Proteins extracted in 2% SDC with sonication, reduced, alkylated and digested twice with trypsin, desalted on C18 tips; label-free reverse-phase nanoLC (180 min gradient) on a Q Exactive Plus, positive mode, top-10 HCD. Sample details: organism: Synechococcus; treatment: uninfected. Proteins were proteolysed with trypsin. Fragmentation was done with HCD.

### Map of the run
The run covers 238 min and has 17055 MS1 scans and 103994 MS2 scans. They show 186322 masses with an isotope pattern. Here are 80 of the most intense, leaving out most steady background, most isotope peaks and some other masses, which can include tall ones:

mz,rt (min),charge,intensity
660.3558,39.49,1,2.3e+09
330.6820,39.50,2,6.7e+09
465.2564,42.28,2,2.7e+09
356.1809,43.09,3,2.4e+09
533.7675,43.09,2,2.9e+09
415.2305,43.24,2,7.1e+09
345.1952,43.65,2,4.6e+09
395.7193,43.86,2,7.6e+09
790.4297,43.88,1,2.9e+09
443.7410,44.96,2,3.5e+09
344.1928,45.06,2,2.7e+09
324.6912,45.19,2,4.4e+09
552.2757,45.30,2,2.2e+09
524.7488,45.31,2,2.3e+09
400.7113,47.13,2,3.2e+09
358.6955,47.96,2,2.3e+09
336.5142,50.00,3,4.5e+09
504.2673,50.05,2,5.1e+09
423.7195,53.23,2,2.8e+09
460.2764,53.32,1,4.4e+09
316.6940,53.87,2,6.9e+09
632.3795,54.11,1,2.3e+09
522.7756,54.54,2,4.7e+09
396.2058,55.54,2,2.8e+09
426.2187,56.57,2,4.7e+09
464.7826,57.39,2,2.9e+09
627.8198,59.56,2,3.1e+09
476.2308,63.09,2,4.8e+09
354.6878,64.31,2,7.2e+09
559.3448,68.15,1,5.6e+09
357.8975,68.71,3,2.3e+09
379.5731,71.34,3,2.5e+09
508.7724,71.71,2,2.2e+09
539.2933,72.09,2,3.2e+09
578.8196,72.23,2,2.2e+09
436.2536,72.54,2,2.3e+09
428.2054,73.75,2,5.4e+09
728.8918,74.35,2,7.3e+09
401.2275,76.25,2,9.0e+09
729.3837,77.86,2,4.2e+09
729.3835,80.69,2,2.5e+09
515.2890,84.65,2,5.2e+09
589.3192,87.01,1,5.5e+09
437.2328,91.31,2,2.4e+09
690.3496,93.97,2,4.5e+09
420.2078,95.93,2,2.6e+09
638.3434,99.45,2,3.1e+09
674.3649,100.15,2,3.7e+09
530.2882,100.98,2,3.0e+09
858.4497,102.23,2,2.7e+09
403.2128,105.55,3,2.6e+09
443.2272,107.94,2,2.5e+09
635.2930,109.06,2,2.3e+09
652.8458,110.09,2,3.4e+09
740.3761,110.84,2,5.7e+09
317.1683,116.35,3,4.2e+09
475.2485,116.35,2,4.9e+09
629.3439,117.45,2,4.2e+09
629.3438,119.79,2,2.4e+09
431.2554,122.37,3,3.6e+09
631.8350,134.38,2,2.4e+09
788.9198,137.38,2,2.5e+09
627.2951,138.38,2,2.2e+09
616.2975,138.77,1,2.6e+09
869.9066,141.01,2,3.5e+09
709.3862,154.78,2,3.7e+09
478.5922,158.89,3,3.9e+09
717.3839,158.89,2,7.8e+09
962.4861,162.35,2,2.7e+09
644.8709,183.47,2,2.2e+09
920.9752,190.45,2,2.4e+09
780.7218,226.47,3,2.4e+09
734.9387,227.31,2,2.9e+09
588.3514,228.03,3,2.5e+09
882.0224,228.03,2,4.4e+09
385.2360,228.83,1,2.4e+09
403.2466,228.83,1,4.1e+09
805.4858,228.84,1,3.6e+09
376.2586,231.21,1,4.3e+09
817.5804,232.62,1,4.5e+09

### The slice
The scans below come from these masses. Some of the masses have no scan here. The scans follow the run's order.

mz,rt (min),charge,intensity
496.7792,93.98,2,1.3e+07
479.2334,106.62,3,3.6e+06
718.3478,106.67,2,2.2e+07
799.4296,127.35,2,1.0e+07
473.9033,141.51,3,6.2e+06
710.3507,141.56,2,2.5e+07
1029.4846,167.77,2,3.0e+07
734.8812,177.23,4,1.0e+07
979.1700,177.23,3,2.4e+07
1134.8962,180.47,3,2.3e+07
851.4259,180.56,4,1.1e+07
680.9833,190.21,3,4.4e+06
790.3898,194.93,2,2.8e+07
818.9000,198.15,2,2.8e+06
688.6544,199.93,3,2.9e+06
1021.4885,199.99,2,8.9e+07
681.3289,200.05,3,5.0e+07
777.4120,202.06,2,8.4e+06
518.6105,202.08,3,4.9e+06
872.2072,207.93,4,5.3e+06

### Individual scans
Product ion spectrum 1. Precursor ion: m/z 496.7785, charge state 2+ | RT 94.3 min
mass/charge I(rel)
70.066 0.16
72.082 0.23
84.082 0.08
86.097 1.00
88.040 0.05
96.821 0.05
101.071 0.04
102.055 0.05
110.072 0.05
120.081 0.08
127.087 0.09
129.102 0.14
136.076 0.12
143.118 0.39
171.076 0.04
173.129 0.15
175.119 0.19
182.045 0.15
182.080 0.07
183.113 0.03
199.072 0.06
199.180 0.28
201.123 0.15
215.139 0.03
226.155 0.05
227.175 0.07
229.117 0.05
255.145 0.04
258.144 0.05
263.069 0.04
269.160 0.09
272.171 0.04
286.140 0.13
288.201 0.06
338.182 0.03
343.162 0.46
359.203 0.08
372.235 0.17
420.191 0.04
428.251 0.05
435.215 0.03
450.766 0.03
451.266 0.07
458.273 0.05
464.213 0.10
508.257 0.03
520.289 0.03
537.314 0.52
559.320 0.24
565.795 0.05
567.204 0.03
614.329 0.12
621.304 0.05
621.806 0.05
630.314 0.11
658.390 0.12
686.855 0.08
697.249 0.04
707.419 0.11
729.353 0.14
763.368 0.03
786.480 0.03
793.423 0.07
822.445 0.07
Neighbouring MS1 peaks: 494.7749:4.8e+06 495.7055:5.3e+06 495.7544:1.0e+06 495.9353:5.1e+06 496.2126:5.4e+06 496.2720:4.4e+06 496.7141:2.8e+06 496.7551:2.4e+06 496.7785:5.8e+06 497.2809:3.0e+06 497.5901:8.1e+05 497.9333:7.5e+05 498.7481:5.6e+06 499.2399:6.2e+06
Best candidate: (cam)-LDGIPPAPR
Probability correct: 90%
Competing matches: -
Interpreted peaks: 70.066 is Imm-P, 86.097 is Imm-L/I, 88.040 is Imm-D, 143.118 is a1, 175.119 is y1, 255.145 is y2-NH3, 258.144 is a2, 269.160 is y5^2+, 272.171 is y2, 286.140 is b2, 343.162 is b3, 520.289 is y5-NH3, 537.314 is y5, 707.419 is y7, 822.445 is y8

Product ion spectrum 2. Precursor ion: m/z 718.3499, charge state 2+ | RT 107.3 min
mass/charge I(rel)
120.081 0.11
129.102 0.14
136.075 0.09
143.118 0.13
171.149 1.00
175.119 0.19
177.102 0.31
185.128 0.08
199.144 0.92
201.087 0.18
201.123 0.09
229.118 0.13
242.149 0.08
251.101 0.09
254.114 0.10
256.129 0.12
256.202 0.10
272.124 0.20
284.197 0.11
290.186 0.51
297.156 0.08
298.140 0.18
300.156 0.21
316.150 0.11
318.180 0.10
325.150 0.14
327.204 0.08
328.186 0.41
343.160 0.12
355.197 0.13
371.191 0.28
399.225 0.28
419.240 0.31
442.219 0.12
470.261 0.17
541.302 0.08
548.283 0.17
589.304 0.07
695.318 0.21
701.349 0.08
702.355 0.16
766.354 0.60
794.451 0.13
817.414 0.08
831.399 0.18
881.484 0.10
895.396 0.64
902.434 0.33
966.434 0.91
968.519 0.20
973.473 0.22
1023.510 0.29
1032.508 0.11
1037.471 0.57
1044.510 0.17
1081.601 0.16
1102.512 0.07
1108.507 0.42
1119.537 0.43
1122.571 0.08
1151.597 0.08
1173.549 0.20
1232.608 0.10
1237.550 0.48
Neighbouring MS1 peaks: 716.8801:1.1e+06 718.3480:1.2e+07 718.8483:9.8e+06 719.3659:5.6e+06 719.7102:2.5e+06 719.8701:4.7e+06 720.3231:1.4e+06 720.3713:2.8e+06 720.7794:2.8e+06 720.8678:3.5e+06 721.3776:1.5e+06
Best candidate: VVEAAAEAM(ox)EPFR
Probability correct: 99%
Competing matches: -
Interpreted peaks: 120.081 is Imm-F, 171.149 is a2, 175.119 is y1, 199.144 is b2, 201.087 is EA internal, 201.123 is VE-CO internal, 229.118 is VE internal, 254.114 is EAA-H2O internal, 272.124 is EAA internal, 300.156 is VEA internal, 328.186 is b3, 343.160 is EAAA internal, 371.191 is VEAA internal, 399.225 is b4, 419.240 is y3, 470.261 is b5, 541.302 is b6, 548.283 is y4, 695.318 is y5, 702.355 is y6-CH4SO, 766.354 is y6, 831.399 is y7-CH4SO, 895.396 is y7, 902.434 is y8-CH4SO, 966.434 is y8, 973.473 is y9-CH4SO, 1037.471 is y9, 1044.510 is y10-CH4SO, 1108.507 is y10, 1173.549 is y11-CH4SO, 1237.550 is y11

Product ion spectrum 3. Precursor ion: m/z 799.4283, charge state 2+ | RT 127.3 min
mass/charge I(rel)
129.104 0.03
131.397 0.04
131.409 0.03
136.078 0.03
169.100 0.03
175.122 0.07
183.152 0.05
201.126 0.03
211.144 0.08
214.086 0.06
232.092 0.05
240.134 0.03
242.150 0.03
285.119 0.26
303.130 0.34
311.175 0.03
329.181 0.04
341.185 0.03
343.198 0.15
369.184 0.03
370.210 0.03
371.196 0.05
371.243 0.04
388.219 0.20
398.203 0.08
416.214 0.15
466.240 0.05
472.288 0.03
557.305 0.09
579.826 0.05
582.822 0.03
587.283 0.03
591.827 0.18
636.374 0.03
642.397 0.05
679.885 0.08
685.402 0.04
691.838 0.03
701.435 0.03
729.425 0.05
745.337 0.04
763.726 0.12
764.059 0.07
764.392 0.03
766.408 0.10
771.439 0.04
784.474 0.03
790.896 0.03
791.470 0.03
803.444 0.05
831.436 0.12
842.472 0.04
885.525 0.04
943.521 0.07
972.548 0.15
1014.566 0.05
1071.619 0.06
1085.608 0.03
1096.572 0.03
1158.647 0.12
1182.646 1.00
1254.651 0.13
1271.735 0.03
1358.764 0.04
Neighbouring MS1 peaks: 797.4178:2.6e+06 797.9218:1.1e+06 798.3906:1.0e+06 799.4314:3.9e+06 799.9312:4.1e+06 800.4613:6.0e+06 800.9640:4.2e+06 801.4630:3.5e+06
Best candidate: SGSAIPAATAEGLTPVR
Probability correct: 99%
Competing matches: -
Interpreted peaks: 175.122 is y1, 211.144 is IP internal, 214.086 is b3-H2O, 232.092 is b3, 240.134 is PAA internal, 285.119 is b4-H2O, 303.130 is b4, 329.181 is GSAI internal, 371.243 is y3, 388.219 is a5, 398.203 is b5-H2O, 416.214 is b5, 472.288 is y4, 582.822 is y12-H2O^2+, 591.827 is y12^2+, 642.397 is y6, 771.439 is y7, 842.472 is y8, 943.521 is y9, 1014.566 is y10, 1085.608 is y11, 1182.646 is y12

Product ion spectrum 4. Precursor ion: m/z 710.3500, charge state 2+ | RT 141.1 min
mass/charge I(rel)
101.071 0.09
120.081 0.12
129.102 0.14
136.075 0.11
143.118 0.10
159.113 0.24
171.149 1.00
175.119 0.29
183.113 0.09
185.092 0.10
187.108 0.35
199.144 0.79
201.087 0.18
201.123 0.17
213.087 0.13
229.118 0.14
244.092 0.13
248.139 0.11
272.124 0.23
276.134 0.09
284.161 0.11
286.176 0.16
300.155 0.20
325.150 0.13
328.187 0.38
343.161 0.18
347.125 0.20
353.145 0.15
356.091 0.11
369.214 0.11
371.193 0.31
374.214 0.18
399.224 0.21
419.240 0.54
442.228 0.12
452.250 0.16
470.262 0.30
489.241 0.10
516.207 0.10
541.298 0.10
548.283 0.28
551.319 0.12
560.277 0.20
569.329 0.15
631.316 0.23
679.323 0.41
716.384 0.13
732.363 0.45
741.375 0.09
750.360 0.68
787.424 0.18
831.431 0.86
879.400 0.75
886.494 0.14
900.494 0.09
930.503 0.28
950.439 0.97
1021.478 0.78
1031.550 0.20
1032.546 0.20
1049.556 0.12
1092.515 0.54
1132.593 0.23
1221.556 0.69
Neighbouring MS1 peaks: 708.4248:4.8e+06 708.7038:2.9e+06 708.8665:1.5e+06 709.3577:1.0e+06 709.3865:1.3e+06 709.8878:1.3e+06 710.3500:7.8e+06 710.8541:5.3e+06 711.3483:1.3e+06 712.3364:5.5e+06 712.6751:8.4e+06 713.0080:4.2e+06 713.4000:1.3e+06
Relative to scan 2, the neutral mass is about 16.00 Da lighter. Recurring here: that scan's b2, b3, b4, b5, b6, y1, y3 and y4. Moved by the same mass: that scan's y5 to 679.323, y6 to 750.360, y7 to 879.400, y8 to 950.439, y9 to 1021.478.
Best candidate: VVEAAAEAMEPFR
Probability correct: 99%
Competing matches: -
Interpreted peaks: 120.081 is Imm-F, 171.149 is a2, 175.119 is y1, 199.144 is b2, 201.087 is EA internal, 201.123 is VE-CO internal, 229.118 is VE internal, 272.124 is EAA internal, 300.155 is VEA internal, 328.187 is b3, 343.161 is EAAA internal, 371.193 is VEAA internal, 399.224 is b4, 419.240 is y3, 452.250 is b5-H2O, 470.262 is b5, 541.298 is b6, 548.283 is y4, 679.323 is y5, 741.375 is b8, 750.360 is y6, 879.400 is y7, 950.439 is y8, 1021.478 is y9, 1092.515 is y10, 1221.556 is y11

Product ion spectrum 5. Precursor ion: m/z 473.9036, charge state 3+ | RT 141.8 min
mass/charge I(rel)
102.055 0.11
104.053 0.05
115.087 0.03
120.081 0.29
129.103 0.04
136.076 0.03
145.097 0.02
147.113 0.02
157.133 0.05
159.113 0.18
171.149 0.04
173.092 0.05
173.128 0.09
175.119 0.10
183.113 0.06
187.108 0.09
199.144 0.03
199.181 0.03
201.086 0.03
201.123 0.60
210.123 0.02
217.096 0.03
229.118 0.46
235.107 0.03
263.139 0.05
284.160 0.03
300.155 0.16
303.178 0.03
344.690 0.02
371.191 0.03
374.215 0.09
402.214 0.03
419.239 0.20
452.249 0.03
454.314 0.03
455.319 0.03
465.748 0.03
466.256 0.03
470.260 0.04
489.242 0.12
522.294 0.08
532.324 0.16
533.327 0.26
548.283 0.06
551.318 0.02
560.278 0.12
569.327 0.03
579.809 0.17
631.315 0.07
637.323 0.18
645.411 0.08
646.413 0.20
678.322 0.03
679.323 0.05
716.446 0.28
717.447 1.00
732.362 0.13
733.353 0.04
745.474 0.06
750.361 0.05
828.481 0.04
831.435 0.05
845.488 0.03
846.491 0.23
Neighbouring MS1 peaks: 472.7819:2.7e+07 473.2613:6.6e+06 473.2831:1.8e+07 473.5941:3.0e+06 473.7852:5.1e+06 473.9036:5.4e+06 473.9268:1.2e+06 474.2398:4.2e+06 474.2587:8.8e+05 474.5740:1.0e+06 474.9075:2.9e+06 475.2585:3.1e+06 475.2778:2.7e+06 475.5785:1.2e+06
The same neutral mass as scan 4, at another charge. Recurring here: that scan's b2, b5, y1, y3, y4, y5 and y6.
Best candidate: VVEAAAEAMEPFR
Probability correct: 99%
Competing matches: -
Interpreted peaks: 102.055 is Imm-E, 104.053 is Imm-M, 120.081 is Imm-F, 171.149 is a2, 175.119 is y1, 199.144 is b2, 210.123 is y3^2+, 402.214 is y3-NH3, 419.239 is y3, 452.249 is b5-H2O, 470.260 is b5, 548.283 is y4, 679.323 is y5, 750.361 is y6

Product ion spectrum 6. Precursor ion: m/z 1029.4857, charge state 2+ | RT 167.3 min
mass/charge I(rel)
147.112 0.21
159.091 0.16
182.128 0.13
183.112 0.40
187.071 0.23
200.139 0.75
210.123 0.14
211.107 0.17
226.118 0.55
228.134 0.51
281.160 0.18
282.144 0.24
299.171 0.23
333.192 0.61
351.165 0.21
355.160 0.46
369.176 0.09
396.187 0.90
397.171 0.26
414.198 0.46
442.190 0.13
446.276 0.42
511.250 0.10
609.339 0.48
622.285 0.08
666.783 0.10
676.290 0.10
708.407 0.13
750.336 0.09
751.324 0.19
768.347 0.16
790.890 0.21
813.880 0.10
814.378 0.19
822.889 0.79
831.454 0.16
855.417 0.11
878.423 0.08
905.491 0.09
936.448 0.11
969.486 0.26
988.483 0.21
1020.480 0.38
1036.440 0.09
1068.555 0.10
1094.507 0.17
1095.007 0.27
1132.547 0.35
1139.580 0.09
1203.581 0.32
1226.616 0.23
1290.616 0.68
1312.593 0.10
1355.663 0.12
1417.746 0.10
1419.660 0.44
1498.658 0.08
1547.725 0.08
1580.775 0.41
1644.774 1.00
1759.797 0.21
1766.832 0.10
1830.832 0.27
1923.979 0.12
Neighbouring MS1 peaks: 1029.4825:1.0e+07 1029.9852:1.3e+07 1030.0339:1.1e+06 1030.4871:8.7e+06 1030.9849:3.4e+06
Best candidate: QVADPQESAYNM(ox)VYLWK
Probability correct: 99%
Competing matches: -
Interpreted peaks: 147.112 is y1, 159.091 is Imm-W, 187.071 is AD internal, 200.139 is a2, 210.123 is b2-H2O, 211.107 is b2-NH3, 226.118 is PQ internal, 228.134 is b2, 281.160 is b3-H2O, 282.144 is b3-NH3, 299.171 is b3, 333.192 is y2, 355.160 is PQE internal, 396.187 is b4-H2O, 397.171 is b4-NH3, 414.198 is b4, 442.190 is PQES internal, 446.276 is y3, 511.250 is b5, 609.339 is y4, 622.285 is b6-NH3, 676.290 is PQESAY internal, 708.407 is y5, 750.336 is b7-H2O, 751.324 is b7-NH3, 768.347 is b7, 790.890 is y13-CH4SO^2+, 813.880 is y13-H2O^2+, 814.378 is y13-NH3^2+, 822.889 is y13^2+, 905.491 is y7-CH4SO, 969.486 is y7, 1020.480 is p-H2O^2+, 1068.555 is y8-CH4SO, 1132.547 is y8, 1139.580 is y9-CH4SO, 1203.581 is y9, 1226.616 is y10-CH4SO, 1290.616 is y10, 1355.663 is y11-CH4SO, 1419.660 is y11, 1547.725 is y12, 1580.775 is y13-CH4SO, 1644.774 is y13, 1759.797 is y14, 1766.832 is y15-CH4SO, 1830.832 is y15

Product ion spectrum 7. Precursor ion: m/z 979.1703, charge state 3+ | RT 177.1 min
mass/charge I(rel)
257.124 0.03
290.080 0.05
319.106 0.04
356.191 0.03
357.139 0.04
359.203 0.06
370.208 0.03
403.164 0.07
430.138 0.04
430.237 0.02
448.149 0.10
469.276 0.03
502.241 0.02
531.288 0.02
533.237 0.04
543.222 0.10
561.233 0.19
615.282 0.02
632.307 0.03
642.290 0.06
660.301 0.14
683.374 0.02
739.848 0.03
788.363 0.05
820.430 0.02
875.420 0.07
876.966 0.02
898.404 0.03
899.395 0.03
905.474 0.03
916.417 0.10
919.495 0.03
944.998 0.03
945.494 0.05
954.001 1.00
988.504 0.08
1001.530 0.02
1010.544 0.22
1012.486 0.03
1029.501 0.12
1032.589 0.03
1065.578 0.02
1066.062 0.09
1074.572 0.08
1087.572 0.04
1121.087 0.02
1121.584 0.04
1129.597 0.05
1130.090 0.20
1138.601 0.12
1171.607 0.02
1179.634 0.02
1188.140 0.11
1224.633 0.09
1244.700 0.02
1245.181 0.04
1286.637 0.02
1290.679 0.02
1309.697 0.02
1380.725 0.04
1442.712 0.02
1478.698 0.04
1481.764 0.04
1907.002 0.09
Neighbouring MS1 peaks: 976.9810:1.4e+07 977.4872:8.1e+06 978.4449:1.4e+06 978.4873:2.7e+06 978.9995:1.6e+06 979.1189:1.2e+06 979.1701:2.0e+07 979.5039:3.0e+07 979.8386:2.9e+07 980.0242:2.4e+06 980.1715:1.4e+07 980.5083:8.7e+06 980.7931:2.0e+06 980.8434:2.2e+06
Best candidate: SAC(cam)ELVQQIPGGTLTGVHVISQETAPSR
Probability correct: 99%
Competing matches: -
Interpreted peaks: 257.124 is QQ internal, 290.080 is C(cam)E internal, 319.106 is b3, 356.191 is VQQ internal, 359.203 is y3, 370.208 is QQI internal, 403.164 is C(cam)EL internal, 430.138 is b4-H2O, 430.237 is y4, 448.149 is b4, 469.276 is LVQQ internal, 531.288 is y5, 533.237 is a5, 543.222 is b5-H2O, 561.233 is b5, 632.307 is a6, 642.290 is b6-H2O, 660.301 is b6, 788.363 is b7, 875.420 is y8, 876.966 is y17^2+, 898.404 is b8-H2O, 899.395 is b8-NH3, 905.474 is y18^2+, 916.417 is b8, 944.998 is y19-H2O^2+, 945.494 is y19-NH3^2+, 954.001 is y19^2+, 988.504 is y9, 1001.530 is y20-H2O^2+, 1010.544 is y20^2+, 1029.501 is b9, 1087.572 is y10, 1188.140 is y23^2+, 1224.633 is y11, 1380.725 is y13, 1481.764 is y14, 1907.002 is y19

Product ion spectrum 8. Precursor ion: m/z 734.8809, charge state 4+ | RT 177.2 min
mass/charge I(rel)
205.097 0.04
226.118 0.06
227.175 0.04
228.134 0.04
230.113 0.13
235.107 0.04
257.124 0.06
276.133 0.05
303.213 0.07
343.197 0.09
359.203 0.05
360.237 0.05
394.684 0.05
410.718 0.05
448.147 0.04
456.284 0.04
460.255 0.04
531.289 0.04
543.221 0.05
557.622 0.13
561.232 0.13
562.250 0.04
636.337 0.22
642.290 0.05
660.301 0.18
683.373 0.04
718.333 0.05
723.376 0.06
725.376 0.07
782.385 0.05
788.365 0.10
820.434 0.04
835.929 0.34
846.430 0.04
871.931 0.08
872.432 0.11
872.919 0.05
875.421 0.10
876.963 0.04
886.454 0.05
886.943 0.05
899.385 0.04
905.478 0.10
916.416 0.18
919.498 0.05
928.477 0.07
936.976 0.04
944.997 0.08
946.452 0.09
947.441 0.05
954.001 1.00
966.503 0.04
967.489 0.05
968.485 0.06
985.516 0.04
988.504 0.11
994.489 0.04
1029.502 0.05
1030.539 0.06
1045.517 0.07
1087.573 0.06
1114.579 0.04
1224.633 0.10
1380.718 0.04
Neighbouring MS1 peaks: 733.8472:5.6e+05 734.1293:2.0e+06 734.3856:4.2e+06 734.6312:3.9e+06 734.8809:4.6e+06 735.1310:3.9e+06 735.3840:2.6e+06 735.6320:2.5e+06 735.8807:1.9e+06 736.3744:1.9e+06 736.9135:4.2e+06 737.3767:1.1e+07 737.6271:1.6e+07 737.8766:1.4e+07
Best candidate: SAC(cam)ELVQQIPGGTLTGVHVISQETAPSR selected as M+1
Probability correct: 99%
Competing matches: -
Interpreted peaks: 228.134 is VQ internal, 257.124 is QQ internal, 359.203 is y3, 448.147 is b4, 531.289 is y5, 543.221 is b5-H2O, 561.232 is b5, 636.337 is y19^3+, 642.290 is b6-H2O, 660.301 is b6, 788.365 is b7, 875.421 is y8, 876.963 is y17^2+, 899.385 is b8-NH3, 905.478 is y18^2+, 916.416 is b8, 944.997 is y19-H2O^2+, 954.001 is y19^2+, 988.504 is y9, 1029.502 is b9, 1087.573 is y10, 1224.633 is y11, 1380.718 is y13

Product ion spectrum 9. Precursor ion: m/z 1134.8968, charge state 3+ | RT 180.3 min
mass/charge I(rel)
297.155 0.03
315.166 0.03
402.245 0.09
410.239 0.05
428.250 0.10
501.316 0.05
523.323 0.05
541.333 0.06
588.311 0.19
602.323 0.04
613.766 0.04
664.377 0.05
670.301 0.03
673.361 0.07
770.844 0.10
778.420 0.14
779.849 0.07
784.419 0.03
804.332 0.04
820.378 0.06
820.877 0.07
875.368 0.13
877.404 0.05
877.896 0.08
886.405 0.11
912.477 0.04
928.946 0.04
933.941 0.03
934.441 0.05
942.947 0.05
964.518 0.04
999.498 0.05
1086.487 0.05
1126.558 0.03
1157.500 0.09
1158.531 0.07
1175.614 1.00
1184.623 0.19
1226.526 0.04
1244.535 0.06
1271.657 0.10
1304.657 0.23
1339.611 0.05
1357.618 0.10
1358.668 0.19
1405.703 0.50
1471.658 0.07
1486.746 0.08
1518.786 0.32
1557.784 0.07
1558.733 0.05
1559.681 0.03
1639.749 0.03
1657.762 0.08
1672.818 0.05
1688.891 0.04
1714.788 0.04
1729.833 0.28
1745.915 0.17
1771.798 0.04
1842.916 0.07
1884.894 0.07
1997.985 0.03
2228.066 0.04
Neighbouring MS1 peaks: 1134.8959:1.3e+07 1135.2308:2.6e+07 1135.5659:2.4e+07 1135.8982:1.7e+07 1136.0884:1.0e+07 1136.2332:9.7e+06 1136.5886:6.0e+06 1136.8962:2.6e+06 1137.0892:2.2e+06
Best candidate: AAEYMTHAPNASINSVGGIITEPNSVNYVNLR
Probability correct: 99%
Competing matches: -
Interpreted peaks: 402.245 is y3, 501.316 is y4, 588.311 is y10^2+, 613.766 is b12-H2O^2+, 664.377 is y5, 670.301 is b13-H2O^2+, 770.844 is b15-H2O^2+, 778.420 is y6, 779.849 is b15^2+, 804.332 is b7, 820.378 is b16-H2O^2+, 820.877 is b16-NH3^2+, 875.368 is b8, 877.404 is b18-H2O^2+, 877.896 is b18-NH3^2+, 886.405 is b18^2+, 933.941 is b19-H2O^2+, 934.441 is b19-NH3^2+, 942.947 is b19^2+, 964.518 is y8, 999.498 is b20^2+, 1157.500 is b11, 1175.614 is y10, 1226.526 is b12-H2O, 1244.535 is b12, 1304.657 is y11, 1339.611 is b13-H2O, 1357.618 is b13, 1405.703 is y12, 1471.658 is b14, 1518.786 is y13, 1639.749 is b16-H2O, 1657.762 is b16, 1688.891 is y15, 1714.788 is b17, 1745.915 is y16, 1771.798 is b18, 1884.894 is b19, 1997.985 is b20, 2228.066 is b22
Probable second peptide in the scan: AGSVLIGDAQSSPTEALAQDIAR (2+), giving 315.166 is b4, 428.250 is b5, 541.333 is b6, 602.323 is y5, 673.361 is y6, 784.419 is b9, 912.477 is b10, 1184.623 is y11, 1271.657 is y12, 1486.746 is y14, 1557.784 is y15, 1672.818 is y16, 1729.833 is y17, 1842.916 is y18

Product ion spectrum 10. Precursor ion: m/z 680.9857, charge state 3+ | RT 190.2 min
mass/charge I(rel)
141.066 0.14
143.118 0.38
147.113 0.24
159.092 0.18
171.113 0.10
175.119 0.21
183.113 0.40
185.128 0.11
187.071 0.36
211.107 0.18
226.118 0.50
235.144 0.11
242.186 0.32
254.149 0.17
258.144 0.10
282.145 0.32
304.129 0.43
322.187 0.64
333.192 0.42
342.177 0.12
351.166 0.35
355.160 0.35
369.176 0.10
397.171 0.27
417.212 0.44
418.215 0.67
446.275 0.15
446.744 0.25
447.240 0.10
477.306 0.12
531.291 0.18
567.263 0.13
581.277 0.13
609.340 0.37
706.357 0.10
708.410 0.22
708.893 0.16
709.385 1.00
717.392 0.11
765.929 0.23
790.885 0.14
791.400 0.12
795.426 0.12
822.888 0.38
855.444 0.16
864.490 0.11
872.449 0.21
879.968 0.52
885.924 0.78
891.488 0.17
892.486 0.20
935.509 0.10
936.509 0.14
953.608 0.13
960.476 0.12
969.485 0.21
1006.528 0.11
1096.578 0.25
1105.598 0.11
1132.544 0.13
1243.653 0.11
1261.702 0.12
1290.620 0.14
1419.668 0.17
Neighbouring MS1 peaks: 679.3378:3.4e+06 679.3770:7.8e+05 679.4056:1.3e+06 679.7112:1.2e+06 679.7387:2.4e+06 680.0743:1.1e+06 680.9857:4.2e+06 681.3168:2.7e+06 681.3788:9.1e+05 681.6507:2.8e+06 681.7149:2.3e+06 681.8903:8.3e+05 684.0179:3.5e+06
Compared with scan 6, the neutral mass is about 17.02 Da lighter. Shared peaks include that scan's y3, y4, y5, y7, y8, y10, y11 and y13^2+. Shifted by that mass: scan 6's b2 to 211.107, b3 to 282.145, b4 to 397.171.
Best candidate: (pyro)-QVADPQESAYNM(ox)VYLWK
Probability correct: 99%
Competing matches: -
Interpreted peaks: 147.113 is y1, 159.092 is Imm-W, 183.113 is a2, 211.107 is b2, 254.149 is a3, 282.145 is b3, 333.192 is y2, 355.160 is PQE internal, 369.176 is a4, 397.171 is b4, 446.275 is y3, 609.340 is y4, 708.410 is y5, 790.885 is y13-CH4SO^2+, 822.888 is y13^2+, 855.444 is y6, 969.485 is y7, 1132.544 is y8, 1290.620 is y10, 1419.668 is y11

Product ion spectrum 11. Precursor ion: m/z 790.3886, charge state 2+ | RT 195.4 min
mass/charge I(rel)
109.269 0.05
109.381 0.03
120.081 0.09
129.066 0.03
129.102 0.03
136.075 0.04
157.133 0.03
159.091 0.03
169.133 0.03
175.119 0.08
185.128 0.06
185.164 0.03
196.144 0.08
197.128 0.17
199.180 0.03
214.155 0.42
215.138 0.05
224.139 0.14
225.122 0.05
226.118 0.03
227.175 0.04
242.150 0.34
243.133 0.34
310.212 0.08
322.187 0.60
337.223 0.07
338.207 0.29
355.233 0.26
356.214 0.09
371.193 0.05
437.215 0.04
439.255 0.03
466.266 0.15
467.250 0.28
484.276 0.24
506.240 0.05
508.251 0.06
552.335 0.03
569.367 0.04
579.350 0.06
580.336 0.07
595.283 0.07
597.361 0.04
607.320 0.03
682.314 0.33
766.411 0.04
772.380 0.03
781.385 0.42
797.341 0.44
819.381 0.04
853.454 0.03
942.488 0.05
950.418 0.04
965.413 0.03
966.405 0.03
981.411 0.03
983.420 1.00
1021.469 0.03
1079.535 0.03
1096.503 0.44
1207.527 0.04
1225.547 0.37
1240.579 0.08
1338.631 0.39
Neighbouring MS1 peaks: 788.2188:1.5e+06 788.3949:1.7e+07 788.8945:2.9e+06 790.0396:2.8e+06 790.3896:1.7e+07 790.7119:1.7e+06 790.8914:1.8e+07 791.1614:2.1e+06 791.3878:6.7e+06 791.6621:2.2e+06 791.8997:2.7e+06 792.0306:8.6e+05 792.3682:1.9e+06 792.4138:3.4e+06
Best candidate: QLLEIWDSSADFR
Probability correct: 99%
Competing matches: -
Interpreted peaks: 120.081 is Imm-F, 159.091 is Imm-W, 175.119 is y1, 199.180 is LL-CO internal, 214.155 is a2, 215.138 is LE-CO internal, 224.139 is b2-H2O, 225.122 is b2-NH3, 227.175 is LL internal, 242.150 is b2, 243.133 is LE internal, 322.187 is y2, 337.223 is b3-H2O, 338.207 is b3-NH3, 355.233 is b3, 437.215 is y3, 466.266 is b4-H2O, 467.250 is b4-NH3, 484.276 is b4, 508.251 is y4, 569.367 is a5, 579.350 is b5-H2O, 580.336 is b5-NH3, 595.283 is y5, 597.361 is b5, 682.314 is y6, 766.411 is b6-NH3, 781.385 is p-H2O^2+, 797.341 is y7, 965.413 is y8-H2O, 983.420 is y8, 1096.503 is y9, 1207.527 is y10-H2O, 1225.547 is y10, 1240.579 is b11-H2O, 1338.631 is y11

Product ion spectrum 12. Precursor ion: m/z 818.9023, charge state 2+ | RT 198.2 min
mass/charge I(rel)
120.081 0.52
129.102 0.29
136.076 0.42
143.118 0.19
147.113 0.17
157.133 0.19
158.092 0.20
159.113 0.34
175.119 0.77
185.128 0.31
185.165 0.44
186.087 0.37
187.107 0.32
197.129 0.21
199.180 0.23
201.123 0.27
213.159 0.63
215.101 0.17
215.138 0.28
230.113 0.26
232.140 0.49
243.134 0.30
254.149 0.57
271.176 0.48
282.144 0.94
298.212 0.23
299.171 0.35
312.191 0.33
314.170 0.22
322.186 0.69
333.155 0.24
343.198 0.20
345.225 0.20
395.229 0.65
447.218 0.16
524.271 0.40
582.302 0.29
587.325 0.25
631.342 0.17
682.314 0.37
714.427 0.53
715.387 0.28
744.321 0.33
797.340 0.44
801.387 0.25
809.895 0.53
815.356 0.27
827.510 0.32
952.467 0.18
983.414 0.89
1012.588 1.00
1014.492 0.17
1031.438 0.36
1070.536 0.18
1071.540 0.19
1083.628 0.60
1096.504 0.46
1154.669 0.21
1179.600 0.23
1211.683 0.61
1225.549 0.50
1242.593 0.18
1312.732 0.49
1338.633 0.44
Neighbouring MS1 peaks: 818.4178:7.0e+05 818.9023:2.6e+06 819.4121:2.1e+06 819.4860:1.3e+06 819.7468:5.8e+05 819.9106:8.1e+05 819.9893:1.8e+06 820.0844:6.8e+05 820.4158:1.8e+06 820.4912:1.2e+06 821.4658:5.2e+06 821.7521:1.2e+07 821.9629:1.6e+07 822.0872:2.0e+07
Best candidate: (cam)-QLLEIWDSSADFR
Probability correct: 45%
Competing matches: -
Interpreted peaks: 120.081 is Imm-F, 158.092 is a1, 175.119 is y1, 186.087 is b1, 271.176 is a2, 282.144 is b2-NH3, 299.171 is b2, 322.186 is y2, 395.229 is b3-NH3, 524.271 is b4-NH3, 682.314 is y6, 797.340 is y7, 809.895 is p-H2O^2+, 983.414 is y8, 1096.504 is y9, 1225.549 is y10, 1338.633 is y11

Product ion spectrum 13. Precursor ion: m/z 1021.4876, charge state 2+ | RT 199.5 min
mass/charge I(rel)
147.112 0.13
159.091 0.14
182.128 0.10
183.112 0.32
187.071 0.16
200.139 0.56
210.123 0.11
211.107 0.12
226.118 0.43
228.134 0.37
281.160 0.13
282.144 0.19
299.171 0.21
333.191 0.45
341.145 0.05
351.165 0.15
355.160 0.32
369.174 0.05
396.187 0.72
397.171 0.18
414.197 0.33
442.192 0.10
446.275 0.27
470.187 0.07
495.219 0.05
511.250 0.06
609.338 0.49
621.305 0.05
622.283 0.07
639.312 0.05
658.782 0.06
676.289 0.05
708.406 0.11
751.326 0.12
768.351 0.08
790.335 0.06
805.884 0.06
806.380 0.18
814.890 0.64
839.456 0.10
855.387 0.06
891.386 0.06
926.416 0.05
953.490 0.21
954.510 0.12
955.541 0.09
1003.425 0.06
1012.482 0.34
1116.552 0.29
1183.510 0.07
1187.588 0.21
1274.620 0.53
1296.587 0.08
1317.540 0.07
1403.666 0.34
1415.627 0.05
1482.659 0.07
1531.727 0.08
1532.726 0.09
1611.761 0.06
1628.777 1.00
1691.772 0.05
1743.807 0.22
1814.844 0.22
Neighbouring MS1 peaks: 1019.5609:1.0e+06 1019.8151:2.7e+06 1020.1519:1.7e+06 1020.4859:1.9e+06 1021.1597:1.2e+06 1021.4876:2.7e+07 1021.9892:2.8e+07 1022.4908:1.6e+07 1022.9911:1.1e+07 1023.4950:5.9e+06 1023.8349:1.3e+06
Compared with scan 6, the neutral mass is about 16.00 Da lighter. Recurring here: that scan's b4, b5, b7, y1, y2, y3, y4 and y5. Shifted by that mass: that scan's y7 to 953.490, y8 to 1116.552, y9 to 1187.588, y10 to 1274.620, y11 to 1403.666.
Best candidate: QVADPQESAYNMVYLWK
Probability correct: 99%
Competing matches: -
Interpreted peaks: 147.112 is y1, 159.091 is Imm-W, 187.071 is AD internal, 200.139 is a2, 210.123 is b2-H2O, 211.107 is b2-NH3, 226.118 is PQ internal, 228.134 is b2, 281.160 is b3-H2O, 282.144 is b3-NH3, 299.171 is b3, 333.191 is y2, 341.145 is DPQ internal, 355.160 is PQE internal, 396.187 is b4-H2O, 397.171 is b4-NH3, 414.197 is b4, 442.192 is PQES internal, 446.275 is y3, 470.187 is DPQE internal, 511.250 is b5, 609.338 is y4, 622.283 is b6-NH3, 639.312 is b6, 676.289 is PQESAY internal, 708.406 is y5, 751.326 is b7-NH3, 768.351 is b7, 805.884 is y13-H2O^2+, 806.380 is y13-NH3^2+, 814.890 is y13^2+, 855.387 is b8, 926.416 is b9, 953.490 is y7, 1012.482 is p-H2O^2+, 1116.552 is y8, 1187.588 is y9, 1274.620 is y10, 1317.540 is b12-NH3, 1403.666 is y11, 1415.627 is b13-H2O, 1531.727 is y12, 1532.726 is y12 13C, 1611.761 is y13-NH3, 1628.777 is y13, 1691.772 is b15-H2O, 1743.807 is y14, 1814.844 is y15

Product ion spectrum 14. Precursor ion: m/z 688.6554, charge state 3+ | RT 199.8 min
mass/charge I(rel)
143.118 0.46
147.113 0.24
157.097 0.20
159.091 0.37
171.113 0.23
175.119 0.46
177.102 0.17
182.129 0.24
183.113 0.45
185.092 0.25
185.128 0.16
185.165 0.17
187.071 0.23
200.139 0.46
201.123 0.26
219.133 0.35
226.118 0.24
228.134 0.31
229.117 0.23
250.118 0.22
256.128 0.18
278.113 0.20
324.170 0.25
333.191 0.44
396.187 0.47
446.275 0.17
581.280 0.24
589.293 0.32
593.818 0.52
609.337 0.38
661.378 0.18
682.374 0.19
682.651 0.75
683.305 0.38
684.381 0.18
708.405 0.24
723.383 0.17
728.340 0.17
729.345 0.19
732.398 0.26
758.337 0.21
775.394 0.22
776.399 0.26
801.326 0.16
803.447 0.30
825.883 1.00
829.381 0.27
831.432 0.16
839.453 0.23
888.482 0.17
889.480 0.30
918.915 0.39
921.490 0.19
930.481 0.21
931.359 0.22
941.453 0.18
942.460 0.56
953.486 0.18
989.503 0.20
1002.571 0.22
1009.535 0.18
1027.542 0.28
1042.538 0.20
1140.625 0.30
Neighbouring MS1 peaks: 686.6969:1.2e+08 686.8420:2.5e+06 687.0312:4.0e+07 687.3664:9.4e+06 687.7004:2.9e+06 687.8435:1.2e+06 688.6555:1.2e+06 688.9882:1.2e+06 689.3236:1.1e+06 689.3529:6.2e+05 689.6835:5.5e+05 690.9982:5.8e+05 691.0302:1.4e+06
Relative to scan 13, this peptide measures about 21.98 Da heavier. Shared peaks include scan 13's b2, y1, y2, y3, y4, y5 and y7. Shifted by that mass, divided by the ion's charge: scan 13's y13^2+ to 825.883.
Best candidate: QVADPQESAYNMVYLWK, carrying a sodium ion in place of a proton (+21.982 Da) at an undetermined site
Probability correct: 90%
Competing matches: -
Interpreted peaks: 147.113 is y1, 159.091 is Imm-W, 200.139 is a2, 228.134 is b2, 333.191 is y2, 396.187 is b4-H2O, 446.275 is y3, 609.337 is y4, 682.651 is p-H2O^3+, 708.405 is y5, 825.883 is y13^2+, 839.453 is y6, 918.915 is y15^2+, 953.486 is y7

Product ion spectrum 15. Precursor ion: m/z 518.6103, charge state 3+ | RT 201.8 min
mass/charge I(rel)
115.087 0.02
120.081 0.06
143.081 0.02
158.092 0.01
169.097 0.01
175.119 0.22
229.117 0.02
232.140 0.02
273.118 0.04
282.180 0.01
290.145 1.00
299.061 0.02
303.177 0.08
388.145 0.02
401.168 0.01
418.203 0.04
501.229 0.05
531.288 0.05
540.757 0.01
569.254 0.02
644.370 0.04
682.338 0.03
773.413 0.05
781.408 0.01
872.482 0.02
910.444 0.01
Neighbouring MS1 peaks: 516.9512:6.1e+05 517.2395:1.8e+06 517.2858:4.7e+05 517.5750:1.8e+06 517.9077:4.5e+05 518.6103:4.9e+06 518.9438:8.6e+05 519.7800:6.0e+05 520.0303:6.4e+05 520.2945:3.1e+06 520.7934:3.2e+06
Best candidate: AAEEPALVELLDQR
Probability correct: 99%
Competing matches: -
Interpreted peaks: 115.087 is a2, 143.081 is b2, 158.092 is y1-NH3, 175.119 is y1, 282.180 is PAL internal, 303.177 is y2, 401.168 is b4, 418.203 is y3, 531.288 is y4, 569.254 is b6, 644.370 is y5, 682.338 is b7, 773.413 is y6, 781.408 is b8, 872.482 is y7, 910.444 is b9

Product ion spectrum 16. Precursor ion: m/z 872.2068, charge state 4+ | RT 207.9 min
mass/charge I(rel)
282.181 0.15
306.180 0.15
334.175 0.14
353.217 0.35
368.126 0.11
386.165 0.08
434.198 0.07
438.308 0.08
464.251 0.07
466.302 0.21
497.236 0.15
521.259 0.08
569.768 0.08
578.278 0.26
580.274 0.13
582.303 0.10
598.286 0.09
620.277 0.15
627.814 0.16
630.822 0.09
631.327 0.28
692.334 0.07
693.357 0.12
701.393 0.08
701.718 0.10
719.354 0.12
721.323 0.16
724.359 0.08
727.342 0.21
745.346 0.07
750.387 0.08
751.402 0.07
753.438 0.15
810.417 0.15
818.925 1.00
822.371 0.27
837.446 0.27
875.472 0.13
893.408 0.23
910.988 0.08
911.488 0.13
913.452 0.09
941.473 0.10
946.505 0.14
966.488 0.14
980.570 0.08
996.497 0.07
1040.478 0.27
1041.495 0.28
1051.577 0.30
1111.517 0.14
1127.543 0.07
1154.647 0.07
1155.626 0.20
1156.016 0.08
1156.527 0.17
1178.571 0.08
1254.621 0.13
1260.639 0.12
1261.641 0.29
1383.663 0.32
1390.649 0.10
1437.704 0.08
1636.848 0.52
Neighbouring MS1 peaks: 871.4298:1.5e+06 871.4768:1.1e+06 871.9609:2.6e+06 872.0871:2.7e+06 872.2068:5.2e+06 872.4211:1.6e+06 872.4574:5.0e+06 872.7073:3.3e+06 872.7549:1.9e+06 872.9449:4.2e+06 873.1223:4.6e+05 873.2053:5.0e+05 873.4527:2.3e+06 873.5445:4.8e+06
Best candidate: VNAGHGLTYQNVEPIAAIPGMEELNIGHTIVAR selected as M+1
Probability correct: 90%
Competing matches: -
Interpreted peaks: 282.181 is PIA internal, 353.217 is PIAA internal, 466.302 is PIAAI internal, 521.259 is b10^2+, 569.768 is b11-NH3^2+, 578.278 is b11^2+, 627.814 is b12^2+, 631.327 is b7-H2O, 692.334 is b13^2+, 701.393 is y20^3+, 750.387 is b8, 753.438 is y7, 810.417 is y15-NH3^2+, 818.925 is y15^2+, 875.472 is y16^2+, 910.988 is y17^2+, 911.488 is y17^2+ 13C, 913.452 is b9, 946.505 is y18^2+, 980.570 is y9, 1051.577 is y20^2+, 1254.621 is b12, 1383.663 is b13, 1636.848 is y15

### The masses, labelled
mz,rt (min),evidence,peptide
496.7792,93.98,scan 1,(cam)-LDGIPPAPR
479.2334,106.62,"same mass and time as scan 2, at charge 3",VVEAAAEAM(ox)EPFR
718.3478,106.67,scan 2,VVEAAAEAM(ox)EPFR
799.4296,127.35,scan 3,SGSAIPAATAEGLTPVR
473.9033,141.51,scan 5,VVEAAAEAMEPFR
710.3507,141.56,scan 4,VVEAAAEAMEPFR
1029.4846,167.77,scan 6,QVADPQESAYNM(ox)VYLWK
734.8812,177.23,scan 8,SAC(cam)ELVQQIPGGTLTGVHVISQETAPSR selected as M+1
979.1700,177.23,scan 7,SAC(cam)ELVQQIPGGTLTGVHVISQETAPSR
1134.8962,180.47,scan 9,AAEYMTHAPNASINSVGGIITEPNSVNYVNLR
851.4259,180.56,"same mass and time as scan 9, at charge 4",AAEYMTHAPNASINSVGGIITEPNSVNYVNLR
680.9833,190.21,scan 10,(pyro)-QVADPQESAYNM(ox)VYLWK
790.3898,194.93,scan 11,QLLEIWDSSADFR
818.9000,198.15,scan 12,(cam)-QLLEIWDSSADFR (only a guess)
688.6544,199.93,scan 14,QVADPQESAYNMVYLWK + a sodium ion in place of a proton (+21.982 Da) (site open)
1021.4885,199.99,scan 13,QVADPQESAYNMVYLWK
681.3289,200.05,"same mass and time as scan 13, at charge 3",QVADPQESAYNMVYLWK
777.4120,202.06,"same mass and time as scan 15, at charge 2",AAEEPALVELLDQR
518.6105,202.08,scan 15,AAEEPALVELLDQR
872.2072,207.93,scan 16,VNAGHGLTYQNVEPIAAIPGMEELNIGHTIVAR selected as M+1